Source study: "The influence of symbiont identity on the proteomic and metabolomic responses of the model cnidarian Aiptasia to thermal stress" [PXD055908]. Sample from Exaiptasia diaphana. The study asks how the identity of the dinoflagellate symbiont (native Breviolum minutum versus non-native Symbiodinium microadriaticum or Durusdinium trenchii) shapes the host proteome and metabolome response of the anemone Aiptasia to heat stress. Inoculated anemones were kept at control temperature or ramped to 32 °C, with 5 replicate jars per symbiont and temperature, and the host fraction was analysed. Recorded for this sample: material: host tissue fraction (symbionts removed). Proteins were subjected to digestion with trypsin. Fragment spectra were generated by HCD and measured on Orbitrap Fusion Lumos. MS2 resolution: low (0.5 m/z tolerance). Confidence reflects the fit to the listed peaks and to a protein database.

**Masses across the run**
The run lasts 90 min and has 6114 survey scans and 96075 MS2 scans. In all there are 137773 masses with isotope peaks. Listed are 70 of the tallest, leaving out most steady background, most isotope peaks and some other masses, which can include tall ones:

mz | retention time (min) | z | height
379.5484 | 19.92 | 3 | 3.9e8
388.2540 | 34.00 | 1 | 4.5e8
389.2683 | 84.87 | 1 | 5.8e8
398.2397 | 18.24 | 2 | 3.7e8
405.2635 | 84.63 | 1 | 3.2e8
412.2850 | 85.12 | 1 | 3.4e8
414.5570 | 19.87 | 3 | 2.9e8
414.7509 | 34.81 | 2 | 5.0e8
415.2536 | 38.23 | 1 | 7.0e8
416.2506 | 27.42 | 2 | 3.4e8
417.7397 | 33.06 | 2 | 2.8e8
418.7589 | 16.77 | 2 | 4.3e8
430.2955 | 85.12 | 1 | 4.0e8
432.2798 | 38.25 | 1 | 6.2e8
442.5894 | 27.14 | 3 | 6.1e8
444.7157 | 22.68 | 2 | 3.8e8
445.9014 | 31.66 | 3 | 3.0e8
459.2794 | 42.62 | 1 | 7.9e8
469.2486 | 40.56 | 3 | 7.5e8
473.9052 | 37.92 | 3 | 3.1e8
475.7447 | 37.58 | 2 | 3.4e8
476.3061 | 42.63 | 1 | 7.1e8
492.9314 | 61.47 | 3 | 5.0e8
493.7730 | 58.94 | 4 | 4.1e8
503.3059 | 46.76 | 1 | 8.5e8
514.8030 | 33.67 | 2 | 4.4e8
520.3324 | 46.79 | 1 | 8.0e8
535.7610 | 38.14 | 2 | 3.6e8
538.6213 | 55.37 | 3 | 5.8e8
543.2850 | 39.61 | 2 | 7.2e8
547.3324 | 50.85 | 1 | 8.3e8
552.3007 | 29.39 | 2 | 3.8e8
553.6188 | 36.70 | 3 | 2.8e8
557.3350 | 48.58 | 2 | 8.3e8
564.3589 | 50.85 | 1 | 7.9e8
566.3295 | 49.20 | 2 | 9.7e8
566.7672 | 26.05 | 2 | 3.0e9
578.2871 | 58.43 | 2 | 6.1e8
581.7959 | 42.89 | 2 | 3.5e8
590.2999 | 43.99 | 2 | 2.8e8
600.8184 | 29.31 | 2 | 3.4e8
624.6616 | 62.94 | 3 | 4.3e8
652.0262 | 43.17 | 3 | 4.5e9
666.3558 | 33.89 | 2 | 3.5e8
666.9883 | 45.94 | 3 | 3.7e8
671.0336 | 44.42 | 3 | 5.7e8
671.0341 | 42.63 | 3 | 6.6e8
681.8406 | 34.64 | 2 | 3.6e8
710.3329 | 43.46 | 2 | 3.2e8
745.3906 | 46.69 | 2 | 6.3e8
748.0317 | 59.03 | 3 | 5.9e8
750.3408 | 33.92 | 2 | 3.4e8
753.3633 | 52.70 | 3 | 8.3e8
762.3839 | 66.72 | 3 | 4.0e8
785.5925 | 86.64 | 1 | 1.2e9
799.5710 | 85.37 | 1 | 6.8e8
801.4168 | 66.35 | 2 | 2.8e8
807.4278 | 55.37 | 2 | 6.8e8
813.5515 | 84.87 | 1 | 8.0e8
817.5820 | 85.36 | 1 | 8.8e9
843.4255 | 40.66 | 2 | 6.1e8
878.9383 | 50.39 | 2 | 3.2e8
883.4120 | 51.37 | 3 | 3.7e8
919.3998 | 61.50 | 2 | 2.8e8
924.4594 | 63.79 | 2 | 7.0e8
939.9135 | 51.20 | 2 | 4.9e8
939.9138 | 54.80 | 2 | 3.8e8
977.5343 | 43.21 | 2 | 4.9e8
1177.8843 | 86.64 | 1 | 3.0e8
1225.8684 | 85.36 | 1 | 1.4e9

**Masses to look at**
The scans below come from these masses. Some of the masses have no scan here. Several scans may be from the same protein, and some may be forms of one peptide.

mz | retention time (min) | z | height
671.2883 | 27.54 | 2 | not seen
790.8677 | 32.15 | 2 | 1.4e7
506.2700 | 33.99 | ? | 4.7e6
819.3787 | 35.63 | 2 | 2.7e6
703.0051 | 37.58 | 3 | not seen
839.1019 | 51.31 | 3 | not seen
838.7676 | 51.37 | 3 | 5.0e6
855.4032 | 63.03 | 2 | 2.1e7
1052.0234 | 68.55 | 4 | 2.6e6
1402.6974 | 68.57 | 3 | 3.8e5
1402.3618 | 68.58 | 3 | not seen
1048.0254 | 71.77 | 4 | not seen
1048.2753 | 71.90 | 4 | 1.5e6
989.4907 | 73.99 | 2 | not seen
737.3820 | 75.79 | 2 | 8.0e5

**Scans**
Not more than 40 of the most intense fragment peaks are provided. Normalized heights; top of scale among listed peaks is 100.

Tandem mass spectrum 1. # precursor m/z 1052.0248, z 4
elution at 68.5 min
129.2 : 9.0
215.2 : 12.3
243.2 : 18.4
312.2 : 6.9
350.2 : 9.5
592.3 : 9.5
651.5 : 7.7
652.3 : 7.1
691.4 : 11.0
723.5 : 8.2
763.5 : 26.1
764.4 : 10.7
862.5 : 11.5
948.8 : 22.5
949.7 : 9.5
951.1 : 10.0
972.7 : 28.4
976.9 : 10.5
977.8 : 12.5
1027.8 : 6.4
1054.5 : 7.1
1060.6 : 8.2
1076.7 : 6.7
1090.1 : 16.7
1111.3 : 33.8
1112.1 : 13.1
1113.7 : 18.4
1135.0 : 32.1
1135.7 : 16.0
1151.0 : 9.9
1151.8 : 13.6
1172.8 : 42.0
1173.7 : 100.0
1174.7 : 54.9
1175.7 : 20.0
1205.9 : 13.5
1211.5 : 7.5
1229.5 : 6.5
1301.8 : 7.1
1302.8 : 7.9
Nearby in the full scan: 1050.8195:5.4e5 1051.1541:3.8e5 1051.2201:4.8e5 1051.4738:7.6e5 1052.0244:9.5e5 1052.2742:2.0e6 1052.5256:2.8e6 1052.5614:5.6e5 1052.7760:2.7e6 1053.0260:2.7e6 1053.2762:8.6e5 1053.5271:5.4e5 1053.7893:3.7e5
First choice: LEYDAVLAGDEDPFRLEM[Oxidation]ATGPPGTLEKPTIVPSAFGER (90%)
Protein: Uncharacterized protein (A0A913YB59)
Marked peaks: 215.2 [a2] | 243.2 [b2] | 592.3 [b5] | 651.5 [y12++] | 691.4 [b6] | 763.5 [y7] | 764.4 [y7 iso1] | 862.5 [y8] | 948.8 [y18++] | 976.9 [y19++] | 1027.8 [y20++] | 1111.3 [y31+++] | 1135.0 [y32+++] | 1172.8 [y33+++] | 1173.7 [y11] | 1174.7 [y11 iso1] | 1301.8 [y12]

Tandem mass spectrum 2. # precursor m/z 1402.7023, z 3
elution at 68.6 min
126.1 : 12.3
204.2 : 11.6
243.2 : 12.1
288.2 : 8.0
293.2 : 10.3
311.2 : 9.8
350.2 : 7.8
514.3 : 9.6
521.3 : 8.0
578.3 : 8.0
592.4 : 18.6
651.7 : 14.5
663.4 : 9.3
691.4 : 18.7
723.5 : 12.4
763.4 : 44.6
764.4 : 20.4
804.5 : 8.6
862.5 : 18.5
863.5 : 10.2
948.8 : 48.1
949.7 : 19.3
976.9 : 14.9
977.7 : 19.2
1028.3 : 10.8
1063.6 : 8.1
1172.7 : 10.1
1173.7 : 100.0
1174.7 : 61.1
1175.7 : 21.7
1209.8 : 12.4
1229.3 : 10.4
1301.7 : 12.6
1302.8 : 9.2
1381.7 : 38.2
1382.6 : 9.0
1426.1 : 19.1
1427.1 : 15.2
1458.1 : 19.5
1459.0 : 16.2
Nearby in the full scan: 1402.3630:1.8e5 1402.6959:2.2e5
First choice: LEYDAVLAGDEDPFRLEM[Oxidation]ATGPPGTLEKPTIVPSAFGER picked at isotope +1 (85%); or something unlisted (15%)
Protein: Uncharacterized protein (A0A913YB59)
Marked peaks: 243.2 [b2] | 521.3 [b4] | 592.4 [b5] | 651.7 [y12++ or y19+++] | 663.4 [a6] | 691.4 [b6] | 763.4 [y7] | 764.4 [y7 iso1] | 804.5 [b7] | 862.5 [y8] | 863.5 [y8 iso1] | 948.8 [y18++] | 976.9 [y19++] | 1173.7 [y11] | 1174.7 [y11 iso1] | 1209.8 [b34+++] | 1229.3 [y35+++] | 1301.7 [y12] | 1302.8 [y12 iso1] | 1458.1 [y27++]

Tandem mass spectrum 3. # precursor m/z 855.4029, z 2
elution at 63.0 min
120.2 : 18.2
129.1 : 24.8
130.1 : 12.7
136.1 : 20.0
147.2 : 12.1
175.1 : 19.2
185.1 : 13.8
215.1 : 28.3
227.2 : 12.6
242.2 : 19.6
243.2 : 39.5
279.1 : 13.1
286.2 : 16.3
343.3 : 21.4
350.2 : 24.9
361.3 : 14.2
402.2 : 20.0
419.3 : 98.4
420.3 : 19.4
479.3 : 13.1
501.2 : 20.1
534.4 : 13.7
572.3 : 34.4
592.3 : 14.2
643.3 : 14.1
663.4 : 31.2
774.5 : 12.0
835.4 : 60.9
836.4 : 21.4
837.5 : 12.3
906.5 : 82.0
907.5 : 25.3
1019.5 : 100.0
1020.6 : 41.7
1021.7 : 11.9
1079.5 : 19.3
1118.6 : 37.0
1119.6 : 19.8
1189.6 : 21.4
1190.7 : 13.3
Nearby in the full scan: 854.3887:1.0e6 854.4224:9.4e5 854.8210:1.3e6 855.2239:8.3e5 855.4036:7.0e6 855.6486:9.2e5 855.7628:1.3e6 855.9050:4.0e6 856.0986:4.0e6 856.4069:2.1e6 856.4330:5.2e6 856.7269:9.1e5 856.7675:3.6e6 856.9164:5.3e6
First choice: LEYDAVLAGDEDPFR (99%)
Protein: Uncharacterized protein (A0A913YB59)
Marked peaks: 120.2 [immonium F] | 136.1 [immonium Y] | 175.1 [y1] | 215.1 [a2] | 243.2 [b2] | 402.2 [y3-NH3] | 419.3 [y3] | 420.3 [y3 iso1] | 534.4 [y4] | 592.3 [b5] | 663.4 [y5] | 835.4 [y7] | 836.4 [y7 iso1] | 906.5 [y8] | 907.5 [y8 iso1] | 1019.5 [y9] | 1020.6 [y9 iso1] | 1118.6 [y10] | 1119.6 [y10 iso1] | 1189.6 [y11] | 1190.7 [y11 iso1]

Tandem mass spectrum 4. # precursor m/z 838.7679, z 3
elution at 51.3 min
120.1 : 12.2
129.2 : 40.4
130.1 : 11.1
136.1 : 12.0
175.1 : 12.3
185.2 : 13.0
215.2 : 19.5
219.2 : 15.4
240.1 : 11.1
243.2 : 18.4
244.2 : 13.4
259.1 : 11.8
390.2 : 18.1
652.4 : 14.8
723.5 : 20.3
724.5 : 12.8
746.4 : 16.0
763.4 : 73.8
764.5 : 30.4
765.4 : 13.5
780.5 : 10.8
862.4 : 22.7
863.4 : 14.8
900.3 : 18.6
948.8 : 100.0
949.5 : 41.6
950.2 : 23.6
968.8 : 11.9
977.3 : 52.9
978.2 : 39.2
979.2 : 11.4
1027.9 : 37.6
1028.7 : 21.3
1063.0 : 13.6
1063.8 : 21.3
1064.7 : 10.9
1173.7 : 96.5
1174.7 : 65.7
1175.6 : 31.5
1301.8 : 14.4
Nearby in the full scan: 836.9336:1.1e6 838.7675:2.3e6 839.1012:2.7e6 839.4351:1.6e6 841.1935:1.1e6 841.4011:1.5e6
Compared with scan 1, this peptide measures about 1690.79 Da lighter. Shared peaks include scan 1's b2, y7, y8, y11, y12, y18++, y19++ and y20++.
First choice: LEM[Oxidation]ATGPPGTLEKPTIVPSAFGER (99%)
Protein: Uncharacterized protein (A0A913YB59)
Marked peaks: 120.1 [immonium F] | 175.1 [y1] | 215.2 [a2] | 243.2 [b2] | 390.2 [b3] | 746.4 [y7-NH3] | 763.4 [y7] | 764.5 [y7 iso1] | 862.4 [y8] | 863.4 [y8 iso1] | 900.3 [y17++] | 948.8 [y18++] | 968.8 [b19++ or y19-NH3++] | 977.3 [y19++] | 1027.9 [y20++] | 1063.0 [y21++] | 1173.7 [y11] | 1174.7 [y11 iso1] | 1301.8 [y12]

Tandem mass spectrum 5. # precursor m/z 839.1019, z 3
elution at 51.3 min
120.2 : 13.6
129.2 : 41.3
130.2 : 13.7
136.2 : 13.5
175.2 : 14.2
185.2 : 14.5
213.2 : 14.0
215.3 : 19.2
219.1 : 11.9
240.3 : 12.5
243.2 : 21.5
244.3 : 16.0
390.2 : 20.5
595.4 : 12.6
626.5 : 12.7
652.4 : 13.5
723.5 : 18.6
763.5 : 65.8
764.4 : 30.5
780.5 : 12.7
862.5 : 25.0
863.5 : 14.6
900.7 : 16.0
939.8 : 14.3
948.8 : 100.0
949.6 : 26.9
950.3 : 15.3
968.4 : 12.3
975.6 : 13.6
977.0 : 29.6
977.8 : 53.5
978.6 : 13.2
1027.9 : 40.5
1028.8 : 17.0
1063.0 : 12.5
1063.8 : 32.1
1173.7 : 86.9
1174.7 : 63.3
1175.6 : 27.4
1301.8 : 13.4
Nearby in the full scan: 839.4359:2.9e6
First choice: LEM[Oxidation]ATGPPGTLEKPTIVPSAFGER picked at isotope +1 (99%)
Protein: Uncharacterized protein (A0A913YB59)
Marked peaks: 120.2 [immonium F] | 175.2 [y1] | 243.2 [b2] | 390.2 [b3] | 763.5 [y7] | 764.4 [y7 iso1] | 862.5 [y8] | 863.5 [y8 iso1] | 939.8 [y18-H2O++] | 948.8 [y18++] | 975.6 [y9] | 977.0 [y19++] | 1027.9 [y20++] | 1063.0 [y21++] | 1173.7 [y11] | 1174.7 [y11 iso1] | 1301.8 [y12]

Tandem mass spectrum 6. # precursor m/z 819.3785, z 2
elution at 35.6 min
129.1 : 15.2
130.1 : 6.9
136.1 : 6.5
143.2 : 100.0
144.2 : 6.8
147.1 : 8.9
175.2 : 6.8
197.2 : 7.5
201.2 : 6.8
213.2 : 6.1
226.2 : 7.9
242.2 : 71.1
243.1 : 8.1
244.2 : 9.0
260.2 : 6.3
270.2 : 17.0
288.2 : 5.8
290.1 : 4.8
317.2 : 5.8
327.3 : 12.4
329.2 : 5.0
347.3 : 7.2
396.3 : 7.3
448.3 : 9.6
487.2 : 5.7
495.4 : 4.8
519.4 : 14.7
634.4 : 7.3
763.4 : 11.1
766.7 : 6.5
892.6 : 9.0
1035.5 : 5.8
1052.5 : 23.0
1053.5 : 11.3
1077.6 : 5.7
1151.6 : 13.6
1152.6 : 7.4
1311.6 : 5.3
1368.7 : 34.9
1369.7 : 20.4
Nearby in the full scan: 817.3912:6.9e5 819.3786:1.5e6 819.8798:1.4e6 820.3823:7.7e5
First choice: [Carbamidomethyl]-IVGC[Carbamidomethyl]VC[Carbamidomethyl]EEDATSIK (70%); or something unlisted (30%)
Protein: Uncharacterized protein (A0A913YB59), if the peptide is right
Marked peaks: 129.1 [y1-H2O] | 143.2 [a1] | 147.1 [y1] | 242.2 [a2] | 260.2 [y2] | 270.2 [b2] | 327.3 [b3] | 329.2 [y3-H2O] | 347.3 [y3] | 448.3 [y4] | 487.2 [b4] | 519.4 [y5] | 634.4 [y6] | 763.4 [y7] | 892.6 [y8] | 1035.5 [y9-NH3] | 1052.5 [y9] | 1053.5 [y9 iso1] | 1151.6 [y10] | 1152.6 [y10 iso1] | 1311.6 [y11] | 1368.7 [y12] | 1369.7 [y12 iso1]

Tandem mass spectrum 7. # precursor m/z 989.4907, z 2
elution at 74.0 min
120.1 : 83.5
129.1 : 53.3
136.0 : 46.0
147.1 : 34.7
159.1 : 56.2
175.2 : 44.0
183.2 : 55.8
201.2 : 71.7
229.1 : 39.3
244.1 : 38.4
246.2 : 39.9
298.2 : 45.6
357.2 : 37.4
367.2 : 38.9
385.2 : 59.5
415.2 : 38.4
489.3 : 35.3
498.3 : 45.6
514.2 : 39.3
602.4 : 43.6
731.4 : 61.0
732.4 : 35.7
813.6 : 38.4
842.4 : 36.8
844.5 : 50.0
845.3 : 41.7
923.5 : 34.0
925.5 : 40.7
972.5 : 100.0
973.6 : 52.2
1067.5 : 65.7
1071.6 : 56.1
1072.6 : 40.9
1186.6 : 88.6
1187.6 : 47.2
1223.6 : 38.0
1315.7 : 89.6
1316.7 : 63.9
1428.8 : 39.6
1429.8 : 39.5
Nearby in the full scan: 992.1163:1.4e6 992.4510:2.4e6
First choice: EVSSFLEDVQLELNEAR (99%)
Protein: Structural maintenance of chromosomes protein (A0A913Y6Y6)
Marked peaks: 120.1 [immonium F] | 175.2 [y1] | 201.2 [a2] | 229.1 [b2] | 246.2 [y2] | 298.2 [b3-H2O] | 385.2 [b4-H2O] | 489.3 [y4] | 602.4 [y5] | 731.4 [y6] | 732.4 [y6 iso1] | 844.5 [y7] | 972.5 [y8] | 973.6 [y8 iso1] | 1071.6 [y9] | 1072.6 [y9 iso1] | 1186.6 [y10] | 1187.6 [y10 iso1] | 1315.7 [y11] | 1316.7 [y11 iso1] | 1428.8 [y12] | 1429.8 [y12 iso1]

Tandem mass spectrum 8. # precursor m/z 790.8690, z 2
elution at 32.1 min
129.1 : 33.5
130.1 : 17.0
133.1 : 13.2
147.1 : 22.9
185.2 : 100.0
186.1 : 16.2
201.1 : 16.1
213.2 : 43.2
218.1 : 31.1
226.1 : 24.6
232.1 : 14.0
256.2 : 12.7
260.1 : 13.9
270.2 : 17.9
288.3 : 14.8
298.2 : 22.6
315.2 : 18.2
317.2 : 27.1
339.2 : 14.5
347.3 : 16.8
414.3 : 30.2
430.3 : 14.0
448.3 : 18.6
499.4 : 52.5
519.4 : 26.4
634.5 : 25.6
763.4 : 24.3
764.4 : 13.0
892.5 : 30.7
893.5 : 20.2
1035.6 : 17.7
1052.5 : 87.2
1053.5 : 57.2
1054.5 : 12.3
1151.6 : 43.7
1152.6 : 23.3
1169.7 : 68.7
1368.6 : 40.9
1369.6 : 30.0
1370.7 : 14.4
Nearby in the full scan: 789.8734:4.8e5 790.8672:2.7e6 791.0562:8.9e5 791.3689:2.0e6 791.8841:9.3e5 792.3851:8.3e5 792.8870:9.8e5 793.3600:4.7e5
First choice: IVGC[Carbamidomethyl]VC[Carbamidomethyl]EEDATSIK (99%)
Protein: Uncharacterized protein (A0A913YB59)
Marked peaks: 129.1 [y1-H2O] | 147.1 [y1] | 185.2 [a2] | 213.2 [b2] | 260.1 [y2] | 270.2 [b3] | 347.3 [y3] | 430.3 [b4 or y4-H2O] | 448.3 [y4] | 519.4 [y5] | 634.5 [y6] | 763.4 [y7] | 764.4 [y7 iso1] | 892.5 [y8] | 893.5 [y8 iso1] | 1052.5 [y9] | 1053.5 [y9 iso1] | 1151.6 [y10] | 1152.6 [y10 iso1] | 1368.6 [y12] | 1369.6 [y12 iso1]

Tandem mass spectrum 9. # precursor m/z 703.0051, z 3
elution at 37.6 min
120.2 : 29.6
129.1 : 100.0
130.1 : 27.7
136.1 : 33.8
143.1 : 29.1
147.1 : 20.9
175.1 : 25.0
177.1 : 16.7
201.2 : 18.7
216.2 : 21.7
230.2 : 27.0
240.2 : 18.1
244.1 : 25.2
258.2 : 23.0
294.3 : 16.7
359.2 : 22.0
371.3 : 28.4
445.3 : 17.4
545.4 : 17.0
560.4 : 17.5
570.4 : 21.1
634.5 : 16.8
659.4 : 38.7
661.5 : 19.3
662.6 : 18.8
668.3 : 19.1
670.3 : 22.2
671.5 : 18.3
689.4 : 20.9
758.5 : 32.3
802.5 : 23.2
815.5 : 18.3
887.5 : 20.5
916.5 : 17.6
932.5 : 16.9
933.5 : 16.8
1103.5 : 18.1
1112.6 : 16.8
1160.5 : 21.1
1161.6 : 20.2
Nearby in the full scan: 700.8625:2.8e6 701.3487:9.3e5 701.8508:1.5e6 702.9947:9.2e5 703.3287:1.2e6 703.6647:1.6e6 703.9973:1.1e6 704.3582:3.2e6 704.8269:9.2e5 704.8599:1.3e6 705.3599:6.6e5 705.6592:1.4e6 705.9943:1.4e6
First choice: LKNDYEQLSEEVNNANAR (99%)
Protein: Structural maintenance of chromosomes protein (A0A913Y6Y6)
Marked peaks: 136.1 [immonium Y] | 175.1 [y1] | 216.2 [y4++] | 545.4 [y5] | 634.5 [b5] | 659.4 [y6] | 758.5 [y7] | 887.5 [y8] | 1103.5 [y10]

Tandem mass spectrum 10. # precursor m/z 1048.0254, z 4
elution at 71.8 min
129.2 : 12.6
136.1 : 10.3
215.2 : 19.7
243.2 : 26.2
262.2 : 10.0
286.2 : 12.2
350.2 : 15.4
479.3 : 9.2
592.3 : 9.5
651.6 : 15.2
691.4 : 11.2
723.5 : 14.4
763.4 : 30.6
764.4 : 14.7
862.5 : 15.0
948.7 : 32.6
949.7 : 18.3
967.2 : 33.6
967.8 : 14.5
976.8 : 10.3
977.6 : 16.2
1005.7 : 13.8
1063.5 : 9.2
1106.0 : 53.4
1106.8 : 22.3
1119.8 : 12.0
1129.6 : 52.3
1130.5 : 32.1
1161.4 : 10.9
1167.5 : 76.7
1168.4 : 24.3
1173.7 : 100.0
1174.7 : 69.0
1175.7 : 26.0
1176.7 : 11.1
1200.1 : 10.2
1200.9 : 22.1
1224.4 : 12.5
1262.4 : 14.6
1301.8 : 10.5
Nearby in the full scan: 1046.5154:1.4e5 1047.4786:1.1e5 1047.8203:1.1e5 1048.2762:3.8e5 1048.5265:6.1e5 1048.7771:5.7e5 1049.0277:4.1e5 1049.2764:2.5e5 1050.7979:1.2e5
Relative to scan 1, this peptide measures about 16.00 Da lighter. Recurring here: that scan's b5, b6, y7, y8, y11, y12, y12++ and y18++. Shifted by that mass, divided by the ion's charge: that scan's y31+++ to 1106.0, y32+++ to 1129.6.
First choice: LEYDAVLAGDEDPFRLEMATGPPGTLEKPTIVPSAFGER (90%)
Protein: Uncharacterized protein (A0A913YB59)
Marked peaks: 136.1 [immonium Y] | 215.2 [a2] | 243.2 [b2] | 286.2 [y2-H2O] | 592.3 [b5] | 651.6 [y12++] | 691.4 [b6] | 763.4 [y7] | 764.4 [y7 iso1] | 862.5 [y8] | 948.7 [y18++] | 967.2 [y27+++] | 967.8 [b17++] | 1063.5 [y21++] | 1106.0 [y31+++] | 1129.6 [y32+++] | 1173.7 [y11] | 1174.7 [y11 iso1] | 1200.1 [y34+++] | 1262.4 [y36+++] | 1301.8 [y12]

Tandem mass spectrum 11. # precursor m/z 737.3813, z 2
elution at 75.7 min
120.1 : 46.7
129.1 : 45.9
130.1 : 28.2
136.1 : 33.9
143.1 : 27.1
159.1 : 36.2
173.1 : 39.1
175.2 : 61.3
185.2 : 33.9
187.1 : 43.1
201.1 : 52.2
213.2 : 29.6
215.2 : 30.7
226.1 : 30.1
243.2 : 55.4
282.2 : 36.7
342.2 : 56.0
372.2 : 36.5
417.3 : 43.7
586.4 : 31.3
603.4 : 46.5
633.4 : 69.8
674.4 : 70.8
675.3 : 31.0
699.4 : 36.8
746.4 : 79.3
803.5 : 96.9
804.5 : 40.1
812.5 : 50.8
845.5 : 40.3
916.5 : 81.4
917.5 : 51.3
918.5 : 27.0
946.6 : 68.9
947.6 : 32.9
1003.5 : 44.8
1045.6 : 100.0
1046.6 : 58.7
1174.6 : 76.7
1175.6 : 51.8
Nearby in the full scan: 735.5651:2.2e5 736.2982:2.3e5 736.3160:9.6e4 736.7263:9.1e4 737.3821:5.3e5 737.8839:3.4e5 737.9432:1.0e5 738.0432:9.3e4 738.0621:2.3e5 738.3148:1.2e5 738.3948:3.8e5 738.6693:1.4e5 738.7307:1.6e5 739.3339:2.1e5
First choice: VSLEELEAWIER (99%)
Protein: Reticulocalbin-3 (A0A913Y6M9)
Marked peaks: 175.2 [y1] | 187.1 [b2] | 282.2 [b3-H2O] | 417.3 [y3] | 603.4 [y4] | 674.4 [y5] | 675.3 [y5 iso1] | 803.5 [y6] | 804.5 [y6 iso1] | 916.5 [y7] | 917.5 [y7 iso1] | 1045.6 [y8] | 1046.6 [y8 iso1] | 1174.6 [y9] | 1175.6 [y9 iso1]

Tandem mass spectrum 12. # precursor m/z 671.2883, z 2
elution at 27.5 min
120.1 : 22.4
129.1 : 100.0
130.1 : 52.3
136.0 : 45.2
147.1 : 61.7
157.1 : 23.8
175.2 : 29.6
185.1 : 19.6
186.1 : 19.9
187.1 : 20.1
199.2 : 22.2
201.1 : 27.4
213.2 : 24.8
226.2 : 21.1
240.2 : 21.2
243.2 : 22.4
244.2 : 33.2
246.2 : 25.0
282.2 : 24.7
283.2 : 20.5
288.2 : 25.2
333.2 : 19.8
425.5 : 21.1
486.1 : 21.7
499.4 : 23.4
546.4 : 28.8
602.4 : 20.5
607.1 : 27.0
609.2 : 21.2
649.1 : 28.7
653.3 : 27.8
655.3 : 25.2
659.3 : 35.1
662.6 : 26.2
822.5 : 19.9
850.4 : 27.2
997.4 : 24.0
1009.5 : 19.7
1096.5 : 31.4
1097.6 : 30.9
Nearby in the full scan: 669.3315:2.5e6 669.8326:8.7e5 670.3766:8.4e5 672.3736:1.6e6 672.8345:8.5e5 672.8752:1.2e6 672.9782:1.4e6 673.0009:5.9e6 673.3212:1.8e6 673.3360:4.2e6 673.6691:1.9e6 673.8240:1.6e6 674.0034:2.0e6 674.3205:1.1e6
First choice: [Carbamidomethyl]-C[Carbamidomethyl]DC[Carbamidomethyl]GHYFVVK (60%); or C[Carbamidomethyl]D[Carbamidomethyl]C[Carbamidomethyl]GHYFVVK (10%); or something unlisted (30%)
Protein: Uncharacterized protein (A0A913YB59), if the peptide is right
Marked peaks under the best match: 120.1 [immonium F] | 129.1 [y1-H2O] | 136.0 [immonium Y] | 147.1 [y1] | 246.2 [y2] | 333.2 [b2] | 425.5 [y7++] | 499.4 [b7++] | 655.3 [y5] | 659.3 [a5] | 662.6 [precursor-H2O++] | 850.4 [b6] | 997.4 [b7] | 1009.5 [y8] | 1096.5 [b8]

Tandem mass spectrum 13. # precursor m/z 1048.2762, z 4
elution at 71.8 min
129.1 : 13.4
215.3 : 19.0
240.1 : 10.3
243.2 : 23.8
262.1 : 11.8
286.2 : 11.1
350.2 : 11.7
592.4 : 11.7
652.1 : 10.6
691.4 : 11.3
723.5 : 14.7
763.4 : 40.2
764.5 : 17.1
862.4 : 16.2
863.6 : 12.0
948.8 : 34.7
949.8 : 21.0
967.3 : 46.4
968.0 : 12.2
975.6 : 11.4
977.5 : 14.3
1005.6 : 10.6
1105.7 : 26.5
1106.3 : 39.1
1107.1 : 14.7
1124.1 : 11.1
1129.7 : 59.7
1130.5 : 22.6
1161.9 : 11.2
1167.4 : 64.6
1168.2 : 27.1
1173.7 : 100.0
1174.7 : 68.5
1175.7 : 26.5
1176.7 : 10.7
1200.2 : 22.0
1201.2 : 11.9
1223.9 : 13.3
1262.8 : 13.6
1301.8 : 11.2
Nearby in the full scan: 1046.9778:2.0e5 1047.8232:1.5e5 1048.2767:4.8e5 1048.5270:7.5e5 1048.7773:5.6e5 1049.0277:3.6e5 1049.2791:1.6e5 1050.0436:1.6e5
First choice: LEYDAVLAGDEDPFRLEMATGPPGTLEKPTIVPSAFGER picked at isotope +1 (90%)
Protein: Uncharacterized protein (A0A913YB59)
Marked peaks: 215.3 [a2] | 243.2 [b2] | 286.2 [y2-H2O] | 592.4 [b5] | 691.4 [b6] | 763.4 [y7] | 764.5 [y7 iso1] | 862.4 [y8] | 948.8 [y18++] | 967.3 [y27+++ or b17++] | 975.6 [y9] | 1005.6 [y28+++] | 1105.7 [y31+++] | 1129.7 [y32+++] | 1167.4 [y33+++] | 1173.7 [y11] | 1174.7 [y11 iso1] | 1200.2 [y34+++] | 1223.9 [y35+++] | 1301.8 [y12]

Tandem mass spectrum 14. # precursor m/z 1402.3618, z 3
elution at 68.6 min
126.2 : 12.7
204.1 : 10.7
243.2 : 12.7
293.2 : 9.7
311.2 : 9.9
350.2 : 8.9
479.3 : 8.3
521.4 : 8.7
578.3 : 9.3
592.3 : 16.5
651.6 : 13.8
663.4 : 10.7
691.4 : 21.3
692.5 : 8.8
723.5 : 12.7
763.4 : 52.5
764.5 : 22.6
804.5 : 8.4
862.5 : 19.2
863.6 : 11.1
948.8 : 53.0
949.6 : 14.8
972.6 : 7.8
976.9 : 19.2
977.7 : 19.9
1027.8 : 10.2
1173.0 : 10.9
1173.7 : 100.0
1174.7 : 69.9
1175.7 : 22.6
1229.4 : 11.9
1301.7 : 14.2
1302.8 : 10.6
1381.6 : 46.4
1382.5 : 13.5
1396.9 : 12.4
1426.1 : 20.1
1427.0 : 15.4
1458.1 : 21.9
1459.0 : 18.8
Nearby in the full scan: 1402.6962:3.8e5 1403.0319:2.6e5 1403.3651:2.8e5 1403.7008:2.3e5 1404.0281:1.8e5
The same neutral mass as scan 1, in a different charge state and at about the same time. Shared peaks include scan 1's y7, y8, y11, y12, y12++, y18++, y19++ and y20++.
First choice: LEYDAVLAGDEDPFRLEM[Oxidation]ATGPPGTLEKPTIVPSAFGER (90%)
Protein: Uncharacterized protein (A0A913YB59)
Marked peaks: 243.2 [b2] | 521.4 [b4] | 592.3 [b5] | 651.6 [y12++] | 663.4 [a6] | 691.4 [b6] | 692.5 [b6 iso1] | 763.4 [y7] | 764.5 [y7 iso1] | 804.5 [b7] | 862.5 [y8] | 863.6 [y8 iso1] | 948.8 [y18++] | 972.6 [y27+++] | 976.9 [y19++] | 1027.8 [y20++] | 1173.7 [y11] | 1174.7 [y11 iso1] | 1229.4 [y35+++] | 1301.7 [y12] | 1302.8 [y12 iso1] | 1458.1 [y27++]

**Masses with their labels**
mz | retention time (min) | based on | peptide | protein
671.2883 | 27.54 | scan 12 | [Carbamidomethyl]-C[Carbamidomethyl]DC[Carbamidomethyl]GHYFVVK (uncertain) | Uncharacterized protein (A0A913YB59), if the peptide is right
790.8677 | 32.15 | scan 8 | IVGC[Carbamidomethyl]VC[Carbamidomethyl]EEDATSIK | Uncharacterized protein (A0A913YB59)
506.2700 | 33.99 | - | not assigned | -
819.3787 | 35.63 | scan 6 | [Carbamidomethyl]-IVGC[Carbamidomethyl]VC[Carbamidomethyl]EEDATSIK (uncertain) | Uncharacterized protein (A0A913YB59), if the peptide is right
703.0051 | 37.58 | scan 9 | LKNDYEQLSEEVNNANAR | Structural maintenance of chromosomes protein (A0A913Y6Y6)
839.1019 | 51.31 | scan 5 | LEM[Oxidation]ATGPPGTLEKPTIVPSAFGER picked at isotope +1 | Uncharacterized protein (A0A913YB59)
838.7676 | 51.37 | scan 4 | LEM[Oxidation]ATGPPGTLEKPTIVPSAFGER | Uncharacterized protein (A0A913YB59)
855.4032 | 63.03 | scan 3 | LEYDAVLAGDEDPFR | Uncharacterized protein (A0A913YB59)
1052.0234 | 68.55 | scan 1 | LEYDAVLAGDEDPFRLEM[Oxidation]ATGPPGTLEKPTIVPSAFGER | Uncharacterized protein (A0A913YB59)
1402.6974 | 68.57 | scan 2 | LEYDAVLAGDEDPFRLEM[Oxidation]ATGPPGTLEKPTIVPSAFGER picked at isotope +1 | Uncharacterized protein (A0A913YB59)
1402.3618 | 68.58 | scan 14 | LEYDAVLAGDEDPFRLEM[Oxidation]ATGPPGTLEKPTIVPSAFGER | Uncharacterized protein (A0A913YB59)
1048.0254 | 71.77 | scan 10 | LEYDAVLAGDEDPFRLEMATGPPGTLEKPTIVPSAFGER | Uncharacterized protein (A0A913YB59)
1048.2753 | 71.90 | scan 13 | LEYDAVLAGDEDPFRLEMATGPPGTLEKPTIVPSAFGER picked at isotope +1 | Uncharacterized protein (A0A913YB59)
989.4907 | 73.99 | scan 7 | EVSSFLEDVQLELNEAR | Structural maintenance of chromosomes protein (A0A913Y6Y6)
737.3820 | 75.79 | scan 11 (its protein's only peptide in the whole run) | VSLEELEAWIER | Reticulocalbin-3 (A0A913Y6M9) (rests on one peptide)

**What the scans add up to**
- Scans 1, 2, 3, 4, 5, 8, 10, 13 and 14: 4 peptides of Uncharacterized protein (A0A913YB59). These scans cover residues 56-108 of its 138 residues. Scans 6 and 12 may belong here too.
- Scans 7 and 9: 2 peptides of Structural maintenance of chromosomes protein (A0A913Y6Y6). These scans cover residues 450-467 and 470-486 of its 1230 residues.